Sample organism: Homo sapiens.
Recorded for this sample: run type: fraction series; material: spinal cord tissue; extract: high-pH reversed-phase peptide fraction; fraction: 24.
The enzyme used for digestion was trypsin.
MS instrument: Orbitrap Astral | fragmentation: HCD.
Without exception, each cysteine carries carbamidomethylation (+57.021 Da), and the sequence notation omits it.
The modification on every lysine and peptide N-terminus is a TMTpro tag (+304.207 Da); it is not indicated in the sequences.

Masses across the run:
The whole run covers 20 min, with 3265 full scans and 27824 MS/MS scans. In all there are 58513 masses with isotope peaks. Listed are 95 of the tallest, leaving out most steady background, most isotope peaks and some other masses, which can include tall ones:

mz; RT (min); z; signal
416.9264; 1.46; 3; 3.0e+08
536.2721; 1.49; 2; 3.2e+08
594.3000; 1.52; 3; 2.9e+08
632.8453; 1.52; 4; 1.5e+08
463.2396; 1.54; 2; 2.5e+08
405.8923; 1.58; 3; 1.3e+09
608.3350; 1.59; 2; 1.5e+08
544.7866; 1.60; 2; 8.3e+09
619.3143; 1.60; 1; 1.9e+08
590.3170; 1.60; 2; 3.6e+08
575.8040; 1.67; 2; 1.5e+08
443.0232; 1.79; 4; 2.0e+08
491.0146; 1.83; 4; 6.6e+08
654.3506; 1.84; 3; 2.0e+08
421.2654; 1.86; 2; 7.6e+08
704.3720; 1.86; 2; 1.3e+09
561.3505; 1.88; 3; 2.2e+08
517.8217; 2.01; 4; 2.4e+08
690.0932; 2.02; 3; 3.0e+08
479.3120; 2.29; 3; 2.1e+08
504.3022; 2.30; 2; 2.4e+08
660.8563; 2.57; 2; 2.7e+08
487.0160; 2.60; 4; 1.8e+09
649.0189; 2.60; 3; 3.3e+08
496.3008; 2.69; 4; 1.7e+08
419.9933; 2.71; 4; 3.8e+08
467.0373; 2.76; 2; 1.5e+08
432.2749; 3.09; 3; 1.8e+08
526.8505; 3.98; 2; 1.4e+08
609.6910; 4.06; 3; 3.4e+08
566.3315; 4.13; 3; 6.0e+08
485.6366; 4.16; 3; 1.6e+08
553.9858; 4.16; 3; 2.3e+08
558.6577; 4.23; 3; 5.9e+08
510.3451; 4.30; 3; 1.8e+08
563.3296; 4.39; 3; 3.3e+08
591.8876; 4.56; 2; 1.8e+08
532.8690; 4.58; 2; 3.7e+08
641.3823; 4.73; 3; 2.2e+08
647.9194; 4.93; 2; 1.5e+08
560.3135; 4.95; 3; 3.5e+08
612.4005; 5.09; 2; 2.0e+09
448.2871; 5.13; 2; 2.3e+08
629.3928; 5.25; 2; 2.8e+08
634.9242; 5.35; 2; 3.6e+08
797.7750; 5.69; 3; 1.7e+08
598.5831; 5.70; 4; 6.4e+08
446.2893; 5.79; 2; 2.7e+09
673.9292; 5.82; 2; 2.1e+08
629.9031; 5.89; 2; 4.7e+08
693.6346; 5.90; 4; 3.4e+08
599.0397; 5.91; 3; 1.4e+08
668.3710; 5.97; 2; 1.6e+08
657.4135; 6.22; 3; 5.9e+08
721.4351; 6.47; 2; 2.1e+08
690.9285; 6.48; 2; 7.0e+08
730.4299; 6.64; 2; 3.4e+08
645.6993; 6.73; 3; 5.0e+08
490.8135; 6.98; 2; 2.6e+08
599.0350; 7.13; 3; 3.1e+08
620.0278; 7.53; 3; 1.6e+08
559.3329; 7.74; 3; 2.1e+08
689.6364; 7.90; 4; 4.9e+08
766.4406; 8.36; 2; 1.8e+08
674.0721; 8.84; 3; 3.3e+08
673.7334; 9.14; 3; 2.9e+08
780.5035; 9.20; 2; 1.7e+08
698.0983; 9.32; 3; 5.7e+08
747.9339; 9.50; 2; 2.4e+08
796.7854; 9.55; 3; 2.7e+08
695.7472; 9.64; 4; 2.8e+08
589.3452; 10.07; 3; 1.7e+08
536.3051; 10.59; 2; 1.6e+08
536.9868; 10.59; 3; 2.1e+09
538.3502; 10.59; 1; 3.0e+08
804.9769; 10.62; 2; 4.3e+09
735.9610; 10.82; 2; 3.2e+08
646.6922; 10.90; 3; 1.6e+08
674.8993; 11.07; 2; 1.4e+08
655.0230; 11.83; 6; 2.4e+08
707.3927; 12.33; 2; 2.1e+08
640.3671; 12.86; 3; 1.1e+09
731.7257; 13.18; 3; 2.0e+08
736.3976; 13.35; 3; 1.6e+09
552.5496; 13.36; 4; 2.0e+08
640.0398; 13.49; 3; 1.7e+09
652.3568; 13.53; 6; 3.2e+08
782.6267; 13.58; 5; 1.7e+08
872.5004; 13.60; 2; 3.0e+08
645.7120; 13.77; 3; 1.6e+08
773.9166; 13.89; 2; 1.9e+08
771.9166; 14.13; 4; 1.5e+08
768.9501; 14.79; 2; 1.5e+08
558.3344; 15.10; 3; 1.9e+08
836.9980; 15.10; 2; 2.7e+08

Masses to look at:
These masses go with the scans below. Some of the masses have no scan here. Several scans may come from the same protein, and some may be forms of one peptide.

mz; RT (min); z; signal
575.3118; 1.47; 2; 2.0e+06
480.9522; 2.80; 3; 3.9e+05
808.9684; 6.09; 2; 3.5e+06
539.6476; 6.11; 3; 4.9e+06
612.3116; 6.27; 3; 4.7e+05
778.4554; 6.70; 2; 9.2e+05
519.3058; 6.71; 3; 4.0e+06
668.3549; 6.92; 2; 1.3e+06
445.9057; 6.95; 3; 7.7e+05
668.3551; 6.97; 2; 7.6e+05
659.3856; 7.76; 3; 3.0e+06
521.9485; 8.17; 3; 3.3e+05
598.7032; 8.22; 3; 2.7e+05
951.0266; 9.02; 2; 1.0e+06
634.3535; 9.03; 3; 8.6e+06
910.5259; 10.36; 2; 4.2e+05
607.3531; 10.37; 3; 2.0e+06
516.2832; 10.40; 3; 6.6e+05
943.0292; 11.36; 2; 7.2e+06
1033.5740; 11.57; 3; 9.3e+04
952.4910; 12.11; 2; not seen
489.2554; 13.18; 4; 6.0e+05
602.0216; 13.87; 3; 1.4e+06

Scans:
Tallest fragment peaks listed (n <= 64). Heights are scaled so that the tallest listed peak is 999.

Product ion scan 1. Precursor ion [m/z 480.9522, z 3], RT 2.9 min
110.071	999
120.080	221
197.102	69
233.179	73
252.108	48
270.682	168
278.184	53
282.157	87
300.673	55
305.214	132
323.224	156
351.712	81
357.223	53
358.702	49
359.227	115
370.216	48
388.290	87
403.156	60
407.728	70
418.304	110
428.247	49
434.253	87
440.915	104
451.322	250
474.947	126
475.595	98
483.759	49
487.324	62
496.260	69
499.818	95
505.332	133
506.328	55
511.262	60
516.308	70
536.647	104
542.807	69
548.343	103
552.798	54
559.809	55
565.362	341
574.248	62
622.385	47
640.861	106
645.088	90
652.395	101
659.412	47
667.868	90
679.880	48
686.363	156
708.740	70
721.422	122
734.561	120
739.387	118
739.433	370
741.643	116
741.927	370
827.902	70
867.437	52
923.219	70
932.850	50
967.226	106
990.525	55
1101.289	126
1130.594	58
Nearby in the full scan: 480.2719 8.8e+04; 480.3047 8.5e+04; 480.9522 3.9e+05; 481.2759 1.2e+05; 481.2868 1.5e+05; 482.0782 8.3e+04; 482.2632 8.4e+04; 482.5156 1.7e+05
Best candidate: LSFSHNK, probability 99%
Protein: Volume-regulated anion channel subunit LRRC8C (LRRC8C, Q8TDW0)
Explained peaks: 110.071: imm. H; 120.080: imm. F; 252.108: int. HN; 305.214: whole tag; 351.712: y3++; 418.304: b1; 451.322: y1; 474.947: p-H2O+++; 487.324: b2-H2O; 505.332: b2; 548.343: y2-NH3; 565.362: y2; 652.395: b3; 721.422: b4-H2O; 739.433: b4; 990.525: b6

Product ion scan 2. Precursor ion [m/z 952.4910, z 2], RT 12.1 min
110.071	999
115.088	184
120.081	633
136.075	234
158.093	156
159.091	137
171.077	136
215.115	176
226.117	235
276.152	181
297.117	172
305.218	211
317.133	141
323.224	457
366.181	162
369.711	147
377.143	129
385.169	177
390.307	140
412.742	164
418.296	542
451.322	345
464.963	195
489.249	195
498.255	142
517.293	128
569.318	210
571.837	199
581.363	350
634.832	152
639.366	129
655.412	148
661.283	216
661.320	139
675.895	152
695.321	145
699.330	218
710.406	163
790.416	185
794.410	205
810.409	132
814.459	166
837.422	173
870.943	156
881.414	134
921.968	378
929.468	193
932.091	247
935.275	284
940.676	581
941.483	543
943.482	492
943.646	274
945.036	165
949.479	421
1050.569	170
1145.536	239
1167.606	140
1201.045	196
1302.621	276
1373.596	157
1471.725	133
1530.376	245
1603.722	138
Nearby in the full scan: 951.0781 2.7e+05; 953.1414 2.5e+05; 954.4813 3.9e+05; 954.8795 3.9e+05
Best candidate: unassigned

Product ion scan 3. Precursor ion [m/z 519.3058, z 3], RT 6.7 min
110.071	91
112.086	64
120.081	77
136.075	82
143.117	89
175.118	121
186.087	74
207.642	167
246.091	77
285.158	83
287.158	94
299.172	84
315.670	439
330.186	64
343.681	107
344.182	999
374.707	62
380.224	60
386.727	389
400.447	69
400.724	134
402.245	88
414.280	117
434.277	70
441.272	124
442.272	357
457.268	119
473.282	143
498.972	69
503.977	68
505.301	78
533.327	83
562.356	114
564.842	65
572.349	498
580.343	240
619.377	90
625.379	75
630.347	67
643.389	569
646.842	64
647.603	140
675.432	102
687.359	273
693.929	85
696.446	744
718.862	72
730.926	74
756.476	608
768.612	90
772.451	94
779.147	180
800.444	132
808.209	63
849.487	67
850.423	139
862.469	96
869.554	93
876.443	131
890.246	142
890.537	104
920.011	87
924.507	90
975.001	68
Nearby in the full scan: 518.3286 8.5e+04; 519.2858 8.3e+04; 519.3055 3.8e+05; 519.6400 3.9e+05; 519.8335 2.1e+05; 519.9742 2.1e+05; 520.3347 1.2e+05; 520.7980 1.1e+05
Best candidate: HMGGILAVANIR, probability 99%
Protein: Prolyl endopeptidase (PREP, P48147)
Explained peaks: 110.071: imm. H; 112.086: imm. R-NH3; 175.118: y1; 186.087: int. AN; 246.091: int. MGG; 285.158: int. VAN; 287.158: b2++; 299.172: int. ANI; 315.670: b3++; 344.182: b4++; 400.724: b5++; 402.245: y3; 414.280: a1; 442.272: b1; 457.268: b6++; 473.282: y4; 572.349: y5; 643.389: y6; 687.359: b4; 756.476: y7; 800.444: b5; 869.554: y8

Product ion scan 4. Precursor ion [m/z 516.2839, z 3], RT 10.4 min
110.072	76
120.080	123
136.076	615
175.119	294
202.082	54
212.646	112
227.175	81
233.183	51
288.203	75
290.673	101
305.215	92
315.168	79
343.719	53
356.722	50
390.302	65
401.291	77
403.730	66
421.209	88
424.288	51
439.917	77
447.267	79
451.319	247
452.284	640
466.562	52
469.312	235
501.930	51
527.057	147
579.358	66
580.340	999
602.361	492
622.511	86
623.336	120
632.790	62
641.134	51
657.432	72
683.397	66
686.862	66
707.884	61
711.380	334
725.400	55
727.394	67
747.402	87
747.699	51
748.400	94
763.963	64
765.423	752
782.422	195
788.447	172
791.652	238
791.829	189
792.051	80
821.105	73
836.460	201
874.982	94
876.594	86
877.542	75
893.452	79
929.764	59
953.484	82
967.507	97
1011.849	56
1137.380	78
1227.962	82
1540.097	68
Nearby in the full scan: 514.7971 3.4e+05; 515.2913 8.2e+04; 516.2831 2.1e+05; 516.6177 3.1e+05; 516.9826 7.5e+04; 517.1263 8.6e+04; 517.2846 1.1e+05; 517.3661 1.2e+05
Best candidate: FQMAYSNLLR, probability 99%
Protein: Signal recognition particle 14 kDa protein (SRP14, P37108)
Explained peaks: 120.080: imm. F; 136.076: imm. Y; 175.119: y1; 202.082: int. SN; 227.175: int. LL; 288.203: y2; 305.215: whole tag; 315.168: int. SNL; 401.291: y3; 424.288: a1; 452.284: b1; 580.340: b2; 602.361: y5; 711.380: b3; 748.400: y6-NH3; 765.423: y6; 782.422: b4; 836.460: y7; 967.507: y8

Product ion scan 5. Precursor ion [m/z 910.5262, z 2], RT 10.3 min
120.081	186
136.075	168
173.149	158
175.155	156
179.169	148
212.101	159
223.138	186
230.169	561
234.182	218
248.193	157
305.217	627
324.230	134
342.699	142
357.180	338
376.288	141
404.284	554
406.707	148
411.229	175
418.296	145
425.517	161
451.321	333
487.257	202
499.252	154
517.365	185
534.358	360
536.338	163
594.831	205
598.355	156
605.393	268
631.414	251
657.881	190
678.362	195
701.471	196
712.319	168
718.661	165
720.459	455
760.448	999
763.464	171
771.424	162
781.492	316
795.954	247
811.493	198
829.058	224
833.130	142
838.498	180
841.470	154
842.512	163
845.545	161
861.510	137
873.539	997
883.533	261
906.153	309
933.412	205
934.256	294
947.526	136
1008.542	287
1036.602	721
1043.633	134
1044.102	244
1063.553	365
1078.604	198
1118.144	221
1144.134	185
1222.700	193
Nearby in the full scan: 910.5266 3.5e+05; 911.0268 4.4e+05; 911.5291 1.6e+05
Best candidate: VLNELYSVM[Oxidation]K, probability 99%
Protein: SLIT-ROBO Rho GTPase-activating protein 2 (SRGAP2, O75044) (or a close relative)
Explained peaks: 136.075: imm. Y; 305.217: whole tag; 357.180: int. LNE; 376.288: a1; 404.284: b1; 451.321: y1; 517.365: b2; 534.358: y2-CH4SO; 598.355: y2; 631.414: b3; 720.459: y4-CH4SO; 760.448: b4; 845.545: a5; 873.539: b5; 947.526: y5; 1036.602: b6; 1222.700: b8

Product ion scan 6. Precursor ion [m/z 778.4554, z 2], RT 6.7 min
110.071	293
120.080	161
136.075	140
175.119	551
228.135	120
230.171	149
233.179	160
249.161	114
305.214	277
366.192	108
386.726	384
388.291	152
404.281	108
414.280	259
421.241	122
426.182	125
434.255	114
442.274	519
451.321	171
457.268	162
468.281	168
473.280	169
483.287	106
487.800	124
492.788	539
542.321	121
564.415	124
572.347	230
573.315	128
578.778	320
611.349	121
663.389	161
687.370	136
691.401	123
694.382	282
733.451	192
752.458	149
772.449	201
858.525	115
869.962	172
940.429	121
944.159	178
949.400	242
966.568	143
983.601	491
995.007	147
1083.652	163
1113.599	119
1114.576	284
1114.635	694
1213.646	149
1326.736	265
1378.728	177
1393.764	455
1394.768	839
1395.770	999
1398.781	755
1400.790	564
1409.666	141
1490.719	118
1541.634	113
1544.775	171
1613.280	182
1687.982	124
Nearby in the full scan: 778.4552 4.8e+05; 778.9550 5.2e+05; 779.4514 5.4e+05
Same neutral mass as scan 3, in a different charge state and at about the same time. Recurring here: that scan's b1, b4, b6++, y1, y4 and y5.
Best candidate: HMGGILAVANIR, probability 99%
Protein: Prolyl endopeptidase (PREP, P48147)
Explained peaks: 110.071: imm. H; 175.119: y1; 228.135: int. GGI; 305.214: whole tag; 414.280: a1; 442.274: b1; 457.268: b6++; 473.280: y4; 492.788: b7++; 542.321: b8++; 572.347: y5; 573.315: b2; 687.370: b4; 691.401: b11++; 966.568: b7-H2O; 983.601: y10; 1083.652: b8; 1114.635: y11

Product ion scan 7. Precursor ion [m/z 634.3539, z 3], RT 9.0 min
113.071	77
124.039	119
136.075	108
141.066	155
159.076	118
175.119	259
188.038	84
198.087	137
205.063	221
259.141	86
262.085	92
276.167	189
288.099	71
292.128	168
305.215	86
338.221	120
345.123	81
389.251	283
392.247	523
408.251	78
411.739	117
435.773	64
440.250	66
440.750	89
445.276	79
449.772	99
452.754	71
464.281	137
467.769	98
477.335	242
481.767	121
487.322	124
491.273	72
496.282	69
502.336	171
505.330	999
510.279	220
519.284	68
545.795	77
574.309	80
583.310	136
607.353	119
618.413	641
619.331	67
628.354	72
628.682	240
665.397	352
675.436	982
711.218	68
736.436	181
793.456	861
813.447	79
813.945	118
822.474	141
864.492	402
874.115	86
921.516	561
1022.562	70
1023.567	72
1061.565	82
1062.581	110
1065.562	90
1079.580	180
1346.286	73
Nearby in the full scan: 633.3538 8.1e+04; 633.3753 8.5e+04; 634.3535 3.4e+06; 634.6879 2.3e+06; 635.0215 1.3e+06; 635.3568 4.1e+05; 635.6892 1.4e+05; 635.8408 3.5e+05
Best candidate: SIIGM[Oxidation]GTGAGAYILTR, probability 99%
Protein: Protein NDRG1 (NDRG1, Q92597)
Explained peaks: 136.075: imm. Y; 141.066: int. GT-H2O; 159.076: int. GT; 175.119: y1; 205.063: int. GM[Oxidation]; 259.141: y2-NH3; 262.085: int. GM[Oxidation]G; 276.167: y2; 292.128: int. GAY; 305.215: whole tag; 389.251: y3; 392.247: b1; 477.335: a2; 487.322: b2-H2O; 502.336: y4; 505.330: b2; 618.413: b3; 628.354: p-H2O+++; 628.682: p-NH3+++; 665.397: y5; 675.436: b4; 736.436: y6; 793.456: y7; 822.474: b5; 864.492: y8; 921.516: y9; 1022.562: y10; 1023.567: y10 M+1; 1061.565: y11-H2O; 1079.580: y11

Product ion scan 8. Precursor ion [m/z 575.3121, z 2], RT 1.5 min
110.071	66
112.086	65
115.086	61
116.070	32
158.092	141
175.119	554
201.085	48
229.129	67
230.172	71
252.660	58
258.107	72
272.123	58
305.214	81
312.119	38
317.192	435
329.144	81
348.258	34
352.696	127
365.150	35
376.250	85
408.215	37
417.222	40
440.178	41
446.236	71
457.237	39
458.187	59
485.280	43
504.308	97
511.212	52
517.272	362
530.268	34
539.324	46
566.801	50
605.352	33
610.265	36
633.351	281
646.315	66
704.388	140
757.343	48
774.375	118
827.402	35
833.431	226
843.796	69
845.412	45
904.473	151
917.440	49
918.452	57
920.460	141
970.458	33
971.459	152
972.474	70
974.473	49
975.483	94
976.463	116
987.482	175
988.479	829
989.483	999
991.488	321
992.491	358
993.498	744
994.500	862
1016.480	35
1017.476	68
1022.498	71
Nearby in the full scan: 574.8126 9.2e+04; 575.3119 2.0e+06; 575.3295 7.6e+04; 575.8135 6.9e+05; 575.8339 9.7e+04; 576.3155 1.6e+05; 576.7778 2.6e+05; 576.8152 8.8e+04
Best candidate: AAEQEAAR, probability 98%
Protein: N-acetylaspartate synthetase (NAT8L, Q8N9F0)
Explained peaks: 112.086: imm. R-NH3; 158.092: y1-NH3; 175.119: y1; 229.129: y2-NH3; 272.123: int. EAA; 305.214: whole tag; 317.192: y3; 329.144: int. AEQ; 348.258: a1; 376.250: b1; 446.236: y4; 458.187: int. AEQE; 566.801: p-NH3++; 704.388: b4; 757.343: y7-NH3; 774.375: y7; 833.431: b5; 904.473: b6

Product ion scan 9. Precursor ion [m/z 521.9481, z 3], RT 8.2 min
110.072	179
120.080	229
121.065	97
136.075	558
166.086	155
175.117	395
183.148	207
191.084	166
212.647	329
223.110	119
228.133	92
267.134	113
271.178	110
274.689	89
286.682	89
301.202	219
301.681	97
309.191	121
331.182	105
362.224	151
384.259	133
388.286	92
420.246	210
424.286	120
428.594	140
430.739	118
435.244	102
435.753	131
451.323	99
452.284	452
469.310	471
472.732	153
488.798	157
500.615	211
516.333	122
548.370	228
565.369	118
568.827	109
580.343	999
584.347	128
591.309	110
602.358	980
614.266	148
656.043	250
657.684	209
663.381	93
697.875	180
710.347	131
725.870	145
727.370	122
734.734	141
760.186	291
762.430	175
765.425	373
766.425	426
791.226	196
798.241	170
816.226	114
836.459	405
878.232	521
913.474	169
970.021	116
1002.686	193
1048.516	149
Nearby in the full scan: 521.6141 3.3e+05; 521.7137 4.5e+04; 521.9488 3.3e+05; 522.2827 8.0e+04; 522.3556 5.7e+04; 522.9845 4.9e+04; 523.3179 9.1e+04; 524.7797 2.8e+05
Best candidate: FQM[Oxidation]AYSNLLR isolated at M+1, probability 99%
Protein: Signal recognition particle 14 kDa protein (SRP14, P37108)
Explained peaks: 120.080: imm. F; 136.075: imm. Y; 175.117: y1; 271.178: y2-NH3; 301.681: y5++; 384.259: y3-NH3; 424.286: a1; 452.284: b1; 580.343: b2; 584.347: y5-H2O; 602.358: y5; 710.347: b3-NH3; 727.370: b3; 765.425: y6; 766.425: y6 M+1; 836.459: y7; 1048.516: b6

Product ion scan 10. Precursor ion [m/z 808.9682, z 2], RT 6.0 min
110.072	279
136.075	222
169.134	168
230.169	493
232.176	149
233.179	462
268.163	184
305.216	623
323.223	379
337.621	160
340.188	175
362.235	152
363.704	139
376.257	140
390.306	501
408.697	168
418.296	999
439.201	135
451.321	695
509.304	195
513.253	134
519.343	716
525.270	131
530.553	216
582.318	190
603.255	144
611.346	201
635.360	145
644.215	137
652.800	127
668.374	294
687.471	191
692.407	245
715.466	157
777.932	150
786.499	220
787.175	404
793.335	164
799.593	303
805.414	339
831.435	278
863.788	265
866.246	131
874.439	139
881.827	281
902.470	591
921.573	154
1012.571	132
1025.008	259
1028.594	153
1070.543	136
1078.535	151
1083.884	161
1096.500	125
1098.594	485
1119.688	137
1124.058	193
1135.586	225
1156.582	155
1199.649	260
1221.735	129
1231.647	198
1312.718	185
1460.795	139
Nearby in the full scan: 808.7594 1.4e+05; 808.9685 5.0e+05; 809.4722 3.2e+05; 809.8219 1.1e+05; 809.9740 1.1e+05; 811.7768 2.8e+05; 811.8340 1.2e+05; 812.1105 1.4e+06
Best candidate: LTPVAYGCK, probability 99%
Protein: 6-phosphofructo-2-kinase/fructose-2,6-bisphosphatase 1 (PFKFB1, P16118) (or a close relative)
Explained peaks: 136.075: imm. Y; 268.163: int. PVA; 305.216: whole tag; 390.306: a1; 418.296: b1; 451.321: y1; 519.343: b2; 611.346: y2; 668.374: y3; 687.471: a4; 715.466: b4; 786.499: b5; 831.435: y4; 902.470: y5; 1098.594: y7; 1199.649: y8

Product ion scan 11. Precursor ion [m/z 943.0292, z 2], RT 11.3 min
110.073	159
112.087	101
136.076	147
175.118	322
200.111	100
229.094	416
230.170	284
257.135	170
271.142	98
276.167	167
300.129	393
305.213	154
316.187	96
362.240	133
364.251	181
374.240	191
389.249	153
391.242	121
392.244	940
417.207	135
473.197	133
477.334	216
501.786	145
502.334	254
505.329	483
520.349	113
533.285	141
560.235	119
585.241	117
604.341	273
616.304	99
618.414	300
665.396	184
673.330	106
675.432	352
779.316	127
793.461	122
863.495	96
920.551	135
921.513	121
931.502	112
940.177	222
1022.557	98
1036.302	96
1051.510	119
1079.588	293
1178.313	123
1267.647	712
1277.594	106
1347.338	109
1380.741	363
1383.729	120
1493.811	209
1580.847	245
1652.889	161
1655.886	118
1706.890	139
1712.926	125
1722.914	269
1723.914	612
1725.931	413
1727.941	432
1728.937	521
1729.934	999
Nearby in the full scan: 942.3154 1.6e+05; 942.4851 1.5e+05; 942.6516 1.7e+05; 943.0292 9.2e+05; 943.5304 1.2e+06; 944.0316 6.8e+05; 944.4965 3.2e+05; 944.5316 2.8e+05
Against scan 7, this peptide measures about 16.00 Da lighter. Shared peaks include that scan's y2, y3, y4, y5, y7, y9, y10 and y11.
Best candidate: SIIGMGTGAGAYILTR, probability 99%
Protein: Protein NDRG1 (NDRG1, Q92597)
Explained peaks: 112.087: imm. R-NH3; 136.076: imm. Y; 175.118: y1; 276.167: y2; 305.213: whole tag; 364.251: a1; 389.249: y3; 392.244: b1; 477.334: a2; 502.334: y4; 505.329: b2; 618.414: b3; 665.396: y5; 675.432: b4; 793.461: y7; 863.495: b6; 921.513: y9; 1022.557: y10; 1079.588: y11; 1267.647: y13; 1380.741: y14; 1383.729: b12; 1493.811: y15

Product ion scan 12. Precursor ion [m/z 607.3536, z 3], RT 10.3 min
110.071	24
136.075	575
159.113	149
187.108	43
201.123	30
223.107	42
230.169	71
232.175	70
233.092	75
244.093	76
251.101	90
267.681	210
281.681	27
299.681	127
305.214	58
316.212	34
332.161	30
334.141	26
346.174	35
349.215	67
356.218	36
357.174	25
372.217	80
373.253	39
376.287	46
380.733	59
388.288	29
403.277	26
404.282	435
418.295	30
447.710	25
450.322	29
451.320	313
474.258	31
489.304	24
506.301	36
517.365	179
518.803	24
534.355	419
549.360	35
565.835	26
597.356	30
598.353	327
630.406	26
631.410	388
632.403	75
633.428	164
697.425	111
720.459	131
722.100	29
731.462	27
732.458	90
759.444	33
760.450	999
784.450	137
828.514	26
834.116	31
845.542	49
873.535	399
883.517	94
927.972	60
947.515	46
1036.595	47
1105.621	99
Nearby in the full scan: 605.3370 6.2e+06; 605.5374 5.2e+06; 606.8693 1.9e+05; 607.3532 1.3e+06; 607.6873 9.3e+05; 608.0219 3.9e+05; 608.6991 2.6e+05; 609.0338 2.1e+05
Same neutral mass as scan 5, in a different charge state and at about the same time. The peaks in common include scan 5's b2, b3, b4, b5, b6, y1, y2 and y5.
Best candidate: VLNELYSVM[Oxidation]K, probability 99%
Protein: SLIT-ROBO Rho GTPase-activating protein 2 (SRGAP2, O75044) (or a close relative)
Explained peaks: 136.075: imm. Y; 159.113: int. SV-CO; 187.108: int. SV; 223.107: int. YS-CO; 233.092: int. YS-H2O; 244.093: int. NE; 251.101: int. YS; 267.681: y2-CH4SO++; 299.681: y2++; 305.214: whole tag; 334.141: int. SVM[Oxidation]; 349.215: y3++; 357.174: int. LNE; 376.287: a1; 404.282: b1; 451.320: y1; 474.258: y5++; 517.365: b2; 534.355: y2-CH4SO; 598.353: y2; 631.410: b3; 633.428: y3-CH4SO; 697.425: y3; 720.459: y4-CH4SO; 732.458: a4; 760.450: b4; 784.450: y4; 845.542: a5; 873.535: b5; 883.517: y5-CH4SO; 947.515: y5; 1036.595: b6; 1105.621: b7-H2O

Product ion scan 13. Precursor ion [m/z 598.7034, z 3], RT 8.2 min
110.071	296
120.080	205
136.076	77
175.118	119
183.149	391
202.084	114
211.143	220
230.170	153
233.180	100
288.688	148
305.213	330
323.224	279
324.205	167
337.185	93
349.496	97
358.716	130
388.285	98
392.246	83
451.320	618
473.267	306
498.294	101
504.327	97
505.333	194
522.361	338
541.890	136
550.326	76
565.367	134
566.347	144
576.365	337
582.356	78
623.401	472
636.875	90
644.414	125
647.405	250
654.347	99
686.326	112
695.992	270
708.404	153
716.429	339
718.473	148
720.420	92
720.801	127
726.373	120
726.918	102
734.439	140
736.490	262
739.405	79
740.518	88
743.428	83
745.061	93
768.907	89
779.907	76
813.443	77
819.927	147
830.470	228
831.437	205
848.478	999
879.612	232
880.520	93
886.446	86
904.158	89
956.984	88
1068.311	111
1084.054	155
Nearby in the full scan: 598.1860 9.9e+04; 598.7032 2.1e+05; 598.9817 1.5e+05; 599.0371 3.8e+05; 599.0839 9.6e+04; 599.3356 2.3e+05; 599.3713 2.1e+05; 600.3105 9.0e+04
Best candidate: SLAASNPILTAK, probability 99%
Protein: Telomerase-binding protein EST1A (SMG6, Q86US8)
Explained peaks: 183.149: int. PI-CO; 202.084: int. SN; 211.143: int. PI; 305.213: whole tag; 392.246: b1; 451.320: y1; 505.333: b2; 522.361: y2; 576.365: b3; 623.401: y3; 636.875: y10-NH3++; 647.405: b4; 716.429: b5-H2O; 718.473: y4-H2O; 734.439: b5; 736.490: y4; 830.470: b6-H2O; 848.478: b6

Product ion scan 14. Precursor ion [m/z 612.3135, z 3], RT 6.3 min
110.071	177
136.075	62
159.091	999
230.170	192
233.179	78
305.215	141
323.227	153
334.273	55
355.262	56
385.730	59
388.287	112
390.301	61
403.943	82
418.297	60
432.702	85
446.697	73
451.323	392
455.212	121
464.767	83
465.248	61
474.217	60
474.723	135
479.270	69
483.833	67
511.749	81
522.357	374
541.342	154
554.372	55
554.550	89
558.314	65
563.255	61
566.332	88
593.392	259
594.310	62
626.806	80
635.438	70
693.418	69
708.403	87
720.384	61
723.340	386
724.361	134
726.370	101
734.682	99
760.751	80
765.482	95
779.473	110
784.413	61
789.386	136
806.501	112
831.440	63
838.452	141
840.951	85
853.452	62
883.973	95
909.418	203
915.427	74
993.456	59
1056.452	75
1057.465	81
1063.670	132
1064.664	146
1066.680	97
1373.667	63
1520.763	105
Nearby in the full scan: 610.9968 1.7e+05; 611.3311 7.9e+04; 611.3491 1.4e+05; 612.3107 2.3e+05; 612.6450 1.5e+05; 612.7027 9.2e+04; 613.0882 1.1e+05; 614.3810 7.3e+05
Best candidate: CSGNWM[Oxidation]WAAK, probability 99%
Protein: Phosphoribosylformylglycinamidine synthase (PFAS, O15067)
Explained peaks: 159.091: imm. W; 305.215: whole tag; 451.323: y1; 465.248: b1; 522.357: y2; 593.392: y3; 723.340: b4; 779.473: y4; 909.418: b5; 1056.452: b6

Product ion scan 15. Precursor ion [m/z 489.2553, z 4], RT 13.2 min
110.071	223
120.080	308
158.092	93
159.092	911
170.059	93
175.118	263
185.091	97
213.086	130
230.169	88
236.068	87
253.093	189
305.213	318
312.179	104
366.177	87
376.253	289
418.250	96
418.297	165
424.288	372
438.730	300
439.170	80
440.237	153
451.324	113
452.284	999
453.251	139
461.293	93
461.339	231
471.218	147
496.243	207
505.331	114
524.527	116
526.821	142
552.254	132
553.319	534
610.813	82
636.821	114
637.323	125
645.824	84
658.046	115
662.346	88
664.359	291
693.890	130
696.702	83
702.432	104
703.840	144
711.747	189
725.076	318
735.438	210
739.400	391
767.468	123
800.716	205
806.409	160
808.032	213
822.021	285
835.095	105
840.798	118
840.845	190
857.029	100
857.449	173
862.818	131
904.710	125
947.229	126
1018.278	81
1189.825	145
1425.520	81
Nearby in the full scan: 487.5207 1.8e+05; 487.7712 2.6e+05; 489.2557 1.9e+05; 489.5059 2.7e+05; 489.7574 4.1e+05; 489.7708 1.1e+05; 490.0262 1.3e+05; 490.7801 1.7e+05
Best candidate: FPDWLDHWLQHR, probability 99%
Protein: Metalloreductase STEAP3 (STEAP3, Q658P3)
Explained peaks: 110.071: imm. H; 120.080: imm. F; 158.092: y1-NH3; 159.092: imm. W; 175.118: y1; 185.091: int. PD-CO; 213.086: int. PD; 253.093: int. DH; 305.213: whole tag; 312.179: y2; 366.177: int. LDH; 424.288: a1; 438.730: y6++; 439.170: int. DHW; 440.237: y3; 452.284: b1; 496.243: y7++; 552.254: int. WLDH; 553.319: y4; 636.821: y9-H2O++; 637.323: y9-NH3++; 645.824: y9++; 664.359: b3; 739.400: y5

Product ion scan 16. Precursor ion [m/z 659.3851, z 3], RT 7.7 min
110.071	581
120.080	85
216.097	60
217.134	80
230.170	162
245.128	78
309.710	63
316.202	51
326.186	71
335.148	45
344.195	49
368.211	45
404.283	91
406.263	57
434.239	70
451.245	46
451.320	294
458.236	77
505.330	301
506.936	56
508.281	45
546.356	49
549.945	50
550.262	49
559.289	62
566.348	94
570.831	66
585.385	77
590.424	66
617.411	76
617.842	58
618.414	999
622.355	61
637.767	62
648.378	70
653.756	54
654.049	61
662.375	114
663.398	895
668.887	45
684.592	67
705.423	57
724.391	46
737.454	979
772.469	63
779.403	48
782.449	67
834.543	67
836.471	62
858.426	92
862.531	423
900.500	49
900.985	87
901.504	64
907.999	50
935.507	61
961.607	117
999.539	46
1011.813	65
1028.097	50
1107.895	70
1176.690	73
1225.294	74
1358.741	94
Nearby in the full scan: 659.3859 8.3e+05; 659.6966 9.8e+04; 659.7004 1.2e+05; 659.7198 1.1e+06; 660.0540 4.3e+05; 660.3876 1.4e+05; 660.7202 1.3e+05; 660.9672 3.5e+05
Best candidate: TVLPFVNTHPDK, probability 99%
Protein: Integrin beta-2 (ITGB2, P05107)
Explained peaks: 110.071: imm. H; 120.080: imm. F; 216.097: int. NT; 217.134: int. PF-CO; 245.128: int. PF; 344.195: int. PFV; 406.263: b1; 451.320: y1; 458.236: int. PFVN; 505.330: b2; 508.281: y6++; 559.289: int. PFVNT; 566.348: y2; 590.424: a3; 618.414: b3; 648.378: b9-H2O++; 663.398: y3; 782.449: y4-H2O; 834.543: a5; 862.531: b5; 901.504: y5; 961.607: b6; 1176.690: b8; 1358.741: y9

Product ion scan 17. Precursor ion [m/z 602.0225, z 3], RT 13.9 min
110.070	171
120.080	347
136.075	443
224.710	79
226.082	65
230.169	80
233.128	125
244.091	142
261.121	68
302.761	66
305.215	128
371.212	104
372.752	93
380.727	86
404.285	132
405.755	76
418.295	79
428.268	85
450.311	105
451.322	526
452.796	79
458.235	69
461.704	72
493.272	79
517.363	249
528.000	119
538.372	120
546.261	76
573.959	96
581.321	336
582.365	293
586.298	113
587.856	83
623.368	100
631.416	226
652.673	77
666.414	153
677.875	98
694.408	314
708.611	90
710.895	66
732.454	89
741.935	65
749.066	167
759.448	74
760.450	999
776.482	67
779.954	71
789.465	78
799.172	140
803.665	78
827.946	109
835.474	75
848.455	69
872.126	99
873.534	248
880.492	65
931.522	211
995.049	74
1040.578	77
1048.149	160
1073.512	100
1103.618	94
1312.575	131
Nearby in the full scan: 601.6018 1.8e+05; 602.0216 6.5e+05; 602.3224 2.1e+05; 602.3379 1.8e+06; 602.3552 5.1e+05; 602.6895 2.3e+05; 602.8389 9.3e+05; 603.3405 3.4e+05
Relative to scan 5, this peptide measures about 15.99 Da lighter. Recurring here: scan 5's b1, b2, b3, b4, b5 and y1. Moved by the same mass: scan 5's y2 to 582.365, y5 to 931.522.
Best candidate: VLNELYSVMK, probability 99%
Protein: SLIT-ROBO Rho GTPase-activating protein 2 (SRGAP2, O75044) (or a close relative)
Explained peaks: 136.075: imm. Y; 305.215: whole tag; 404.285: b1; 451.322: y1; 517.363: b2; 582.365: y2; 631.416: b3; 732.454: a4; 760.450: b4; 873.534: b5; 931.522: y5

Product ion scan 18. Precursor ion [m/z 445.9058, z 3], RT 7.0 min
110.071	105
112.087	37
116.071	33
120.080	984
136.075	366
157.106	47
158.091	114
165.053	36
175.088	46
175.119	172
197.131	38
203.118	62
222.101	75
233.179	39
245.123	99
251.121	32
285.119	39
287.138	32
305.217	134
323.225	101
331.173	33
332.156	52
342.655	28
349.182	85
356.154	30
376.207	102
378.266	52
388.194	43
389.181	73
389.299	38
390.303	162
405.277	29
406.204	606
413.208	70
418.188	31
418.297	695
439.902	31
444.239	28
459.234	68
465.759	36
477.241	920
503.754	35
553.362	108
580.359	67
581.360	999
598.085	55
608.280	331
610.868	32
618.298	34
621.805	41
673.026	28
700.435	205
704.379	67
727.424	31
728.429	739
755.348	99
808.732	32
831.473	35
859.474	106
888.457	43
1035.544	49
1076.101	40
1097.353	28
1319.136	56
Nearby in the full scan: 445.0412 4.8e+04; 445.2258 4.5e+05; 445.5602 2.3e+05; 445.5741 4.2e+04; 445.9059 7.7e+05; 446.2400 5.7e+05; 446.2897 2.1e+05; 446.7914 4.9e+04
Best candidate: IYFMAGSSR, probability 99%
Protein: Endoplasmin (HSP90B1, P14625)
Explained peaks: 112.087: imm. R-NH3; 120.080: imm. F; 136.075: imm. Y; 158.091: y1-NH3; 175.119: y1; 245.123: y2-NH3; 331.173: y3-H2O; 332.156: y3-NH3; 349.182: y3; 388.194: y4-H2O; 389.181: y4-NH3; 390.303: a1; 406.204: y4; 418.297: b1; 439.902: p-H2O+++; 459.234: y5-H2O; 477.241: y5; 553.362: a2; 581.360: b2; 608.280: y6; 700.435: a3; 728.429: b3; 755.348: y7; 831.473: a4; 859.474: b4

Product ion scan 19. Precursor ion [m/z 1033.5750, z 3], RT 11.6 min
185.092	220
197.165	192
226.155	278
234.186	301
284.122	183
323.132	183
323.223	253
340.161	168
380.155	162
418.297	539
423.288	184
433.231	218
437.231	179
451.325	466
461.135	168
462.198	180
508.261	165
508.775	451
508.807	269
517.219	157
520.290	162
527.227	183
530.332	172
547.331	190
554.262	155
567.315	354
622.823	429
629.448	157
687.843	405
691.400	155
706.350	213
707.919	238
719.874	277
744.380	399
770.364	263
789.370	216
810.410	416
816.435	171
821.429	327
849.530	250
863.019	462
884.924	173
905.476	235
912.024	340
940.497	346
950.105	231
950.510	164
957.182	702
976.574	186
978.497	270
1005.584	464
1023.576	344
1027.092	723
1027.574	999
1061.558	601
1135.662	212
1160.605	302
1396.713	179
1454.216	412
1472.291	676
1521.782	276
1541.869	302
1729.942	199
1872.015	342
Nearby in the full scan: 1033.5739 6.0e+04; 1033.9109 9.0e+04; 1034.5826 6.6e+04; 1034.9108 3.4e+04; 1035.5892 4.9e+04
Best candidate: FDWGPAPPTTFKPNSPDLAK, probability 90%
Protein: Protocadherin-9 (PCDH9, Q9HC56)
Explained peaks: 451.325: y1; 567.315: b2; 810.410: b4; 863.019: y10++; 950.510: a6; 978.497: b6; 1027.574: p-H2O+++; 1521.782: b11

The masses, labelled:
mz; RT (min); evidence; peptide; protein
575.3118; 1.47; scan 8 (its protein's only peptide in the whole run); AAEQEAAR; NAT8L (rests on one peptide)
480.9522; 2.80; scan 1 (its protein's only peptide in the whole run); LSFSHNK; LRRC8C (rests on one peptide)
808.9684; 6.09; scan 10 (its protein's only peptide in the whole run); LTPVAYGCK; PFKFB1 (or a close relative) (rests on one peptide)
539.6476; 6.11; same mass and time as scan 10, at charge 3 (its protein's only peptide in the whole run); LTPVAYGCK; PFKFB1 (or a close relative) (rests on one peptide)
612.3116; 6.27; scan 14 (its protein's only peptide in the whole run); CSGNWM[Oxidation]WAAK; PFAS (rests on one peptide)
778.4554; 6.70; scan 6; HMGGILAVANIR; PREP
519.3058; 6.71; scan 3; HMGGILAVANIR; PREP
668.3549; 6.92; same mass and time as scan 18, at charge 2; IYFMAGSSR; HSP90B1
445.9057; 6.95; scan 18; IYFMAGSSR; HSP90B1
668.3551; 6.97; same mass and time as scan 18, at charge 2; IYFMAGSSR; HSP90B1
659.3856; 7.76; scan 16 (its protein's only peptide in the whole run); TVLPFVNTHPDK; ITGB2 (rests on one peptide)
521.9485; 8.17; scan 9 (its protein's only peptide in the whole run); FQM[Oxidation]AYSNLLR isolated at M+1; SRP14 (rests on one peptide)
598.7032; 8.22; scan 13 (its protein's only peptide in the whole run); SLAASNPILTAK; SMG6 (rests on one peptide)
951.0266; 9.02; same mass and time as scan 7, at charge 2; SIIGM[Oxidation]GTGAGAYILTR; NDRG1
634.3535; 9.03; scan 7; SIIGM[Oxidation]GTGAGAYILTR; NDRG1
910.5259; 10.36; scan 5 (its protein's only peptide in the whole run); VLNELYSVM[Oxidation]K; SRGAP2 (or a close relative) (rests on one peptide)
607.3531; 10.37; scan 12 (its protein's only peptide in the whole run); VLNELYSVM[Oxidation]K; SRGAP2 (or a close relative) (rests on one peptide)
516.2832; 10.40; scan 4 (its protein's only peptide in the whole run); FQMAYSNLLR; SRP14 (rests on one peptide)
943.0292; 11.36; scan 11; SIIGMGTGAGAYILTR; NDRG1
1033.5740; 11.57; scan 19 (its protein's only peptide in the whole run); FDWGPAPPTTFKPNSPDLAK; PCDH9 (rests on one peptide)
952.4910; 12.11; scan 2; unassigned; -
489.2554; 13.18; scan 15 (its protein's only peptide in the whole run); FPDWLDHWLQHR; STEAP3 (rests on one peptide)
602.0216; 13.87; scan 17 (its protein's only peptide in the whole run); VLNELYSVMK; SRGAP2 (or a close relative) (rests on one peptide)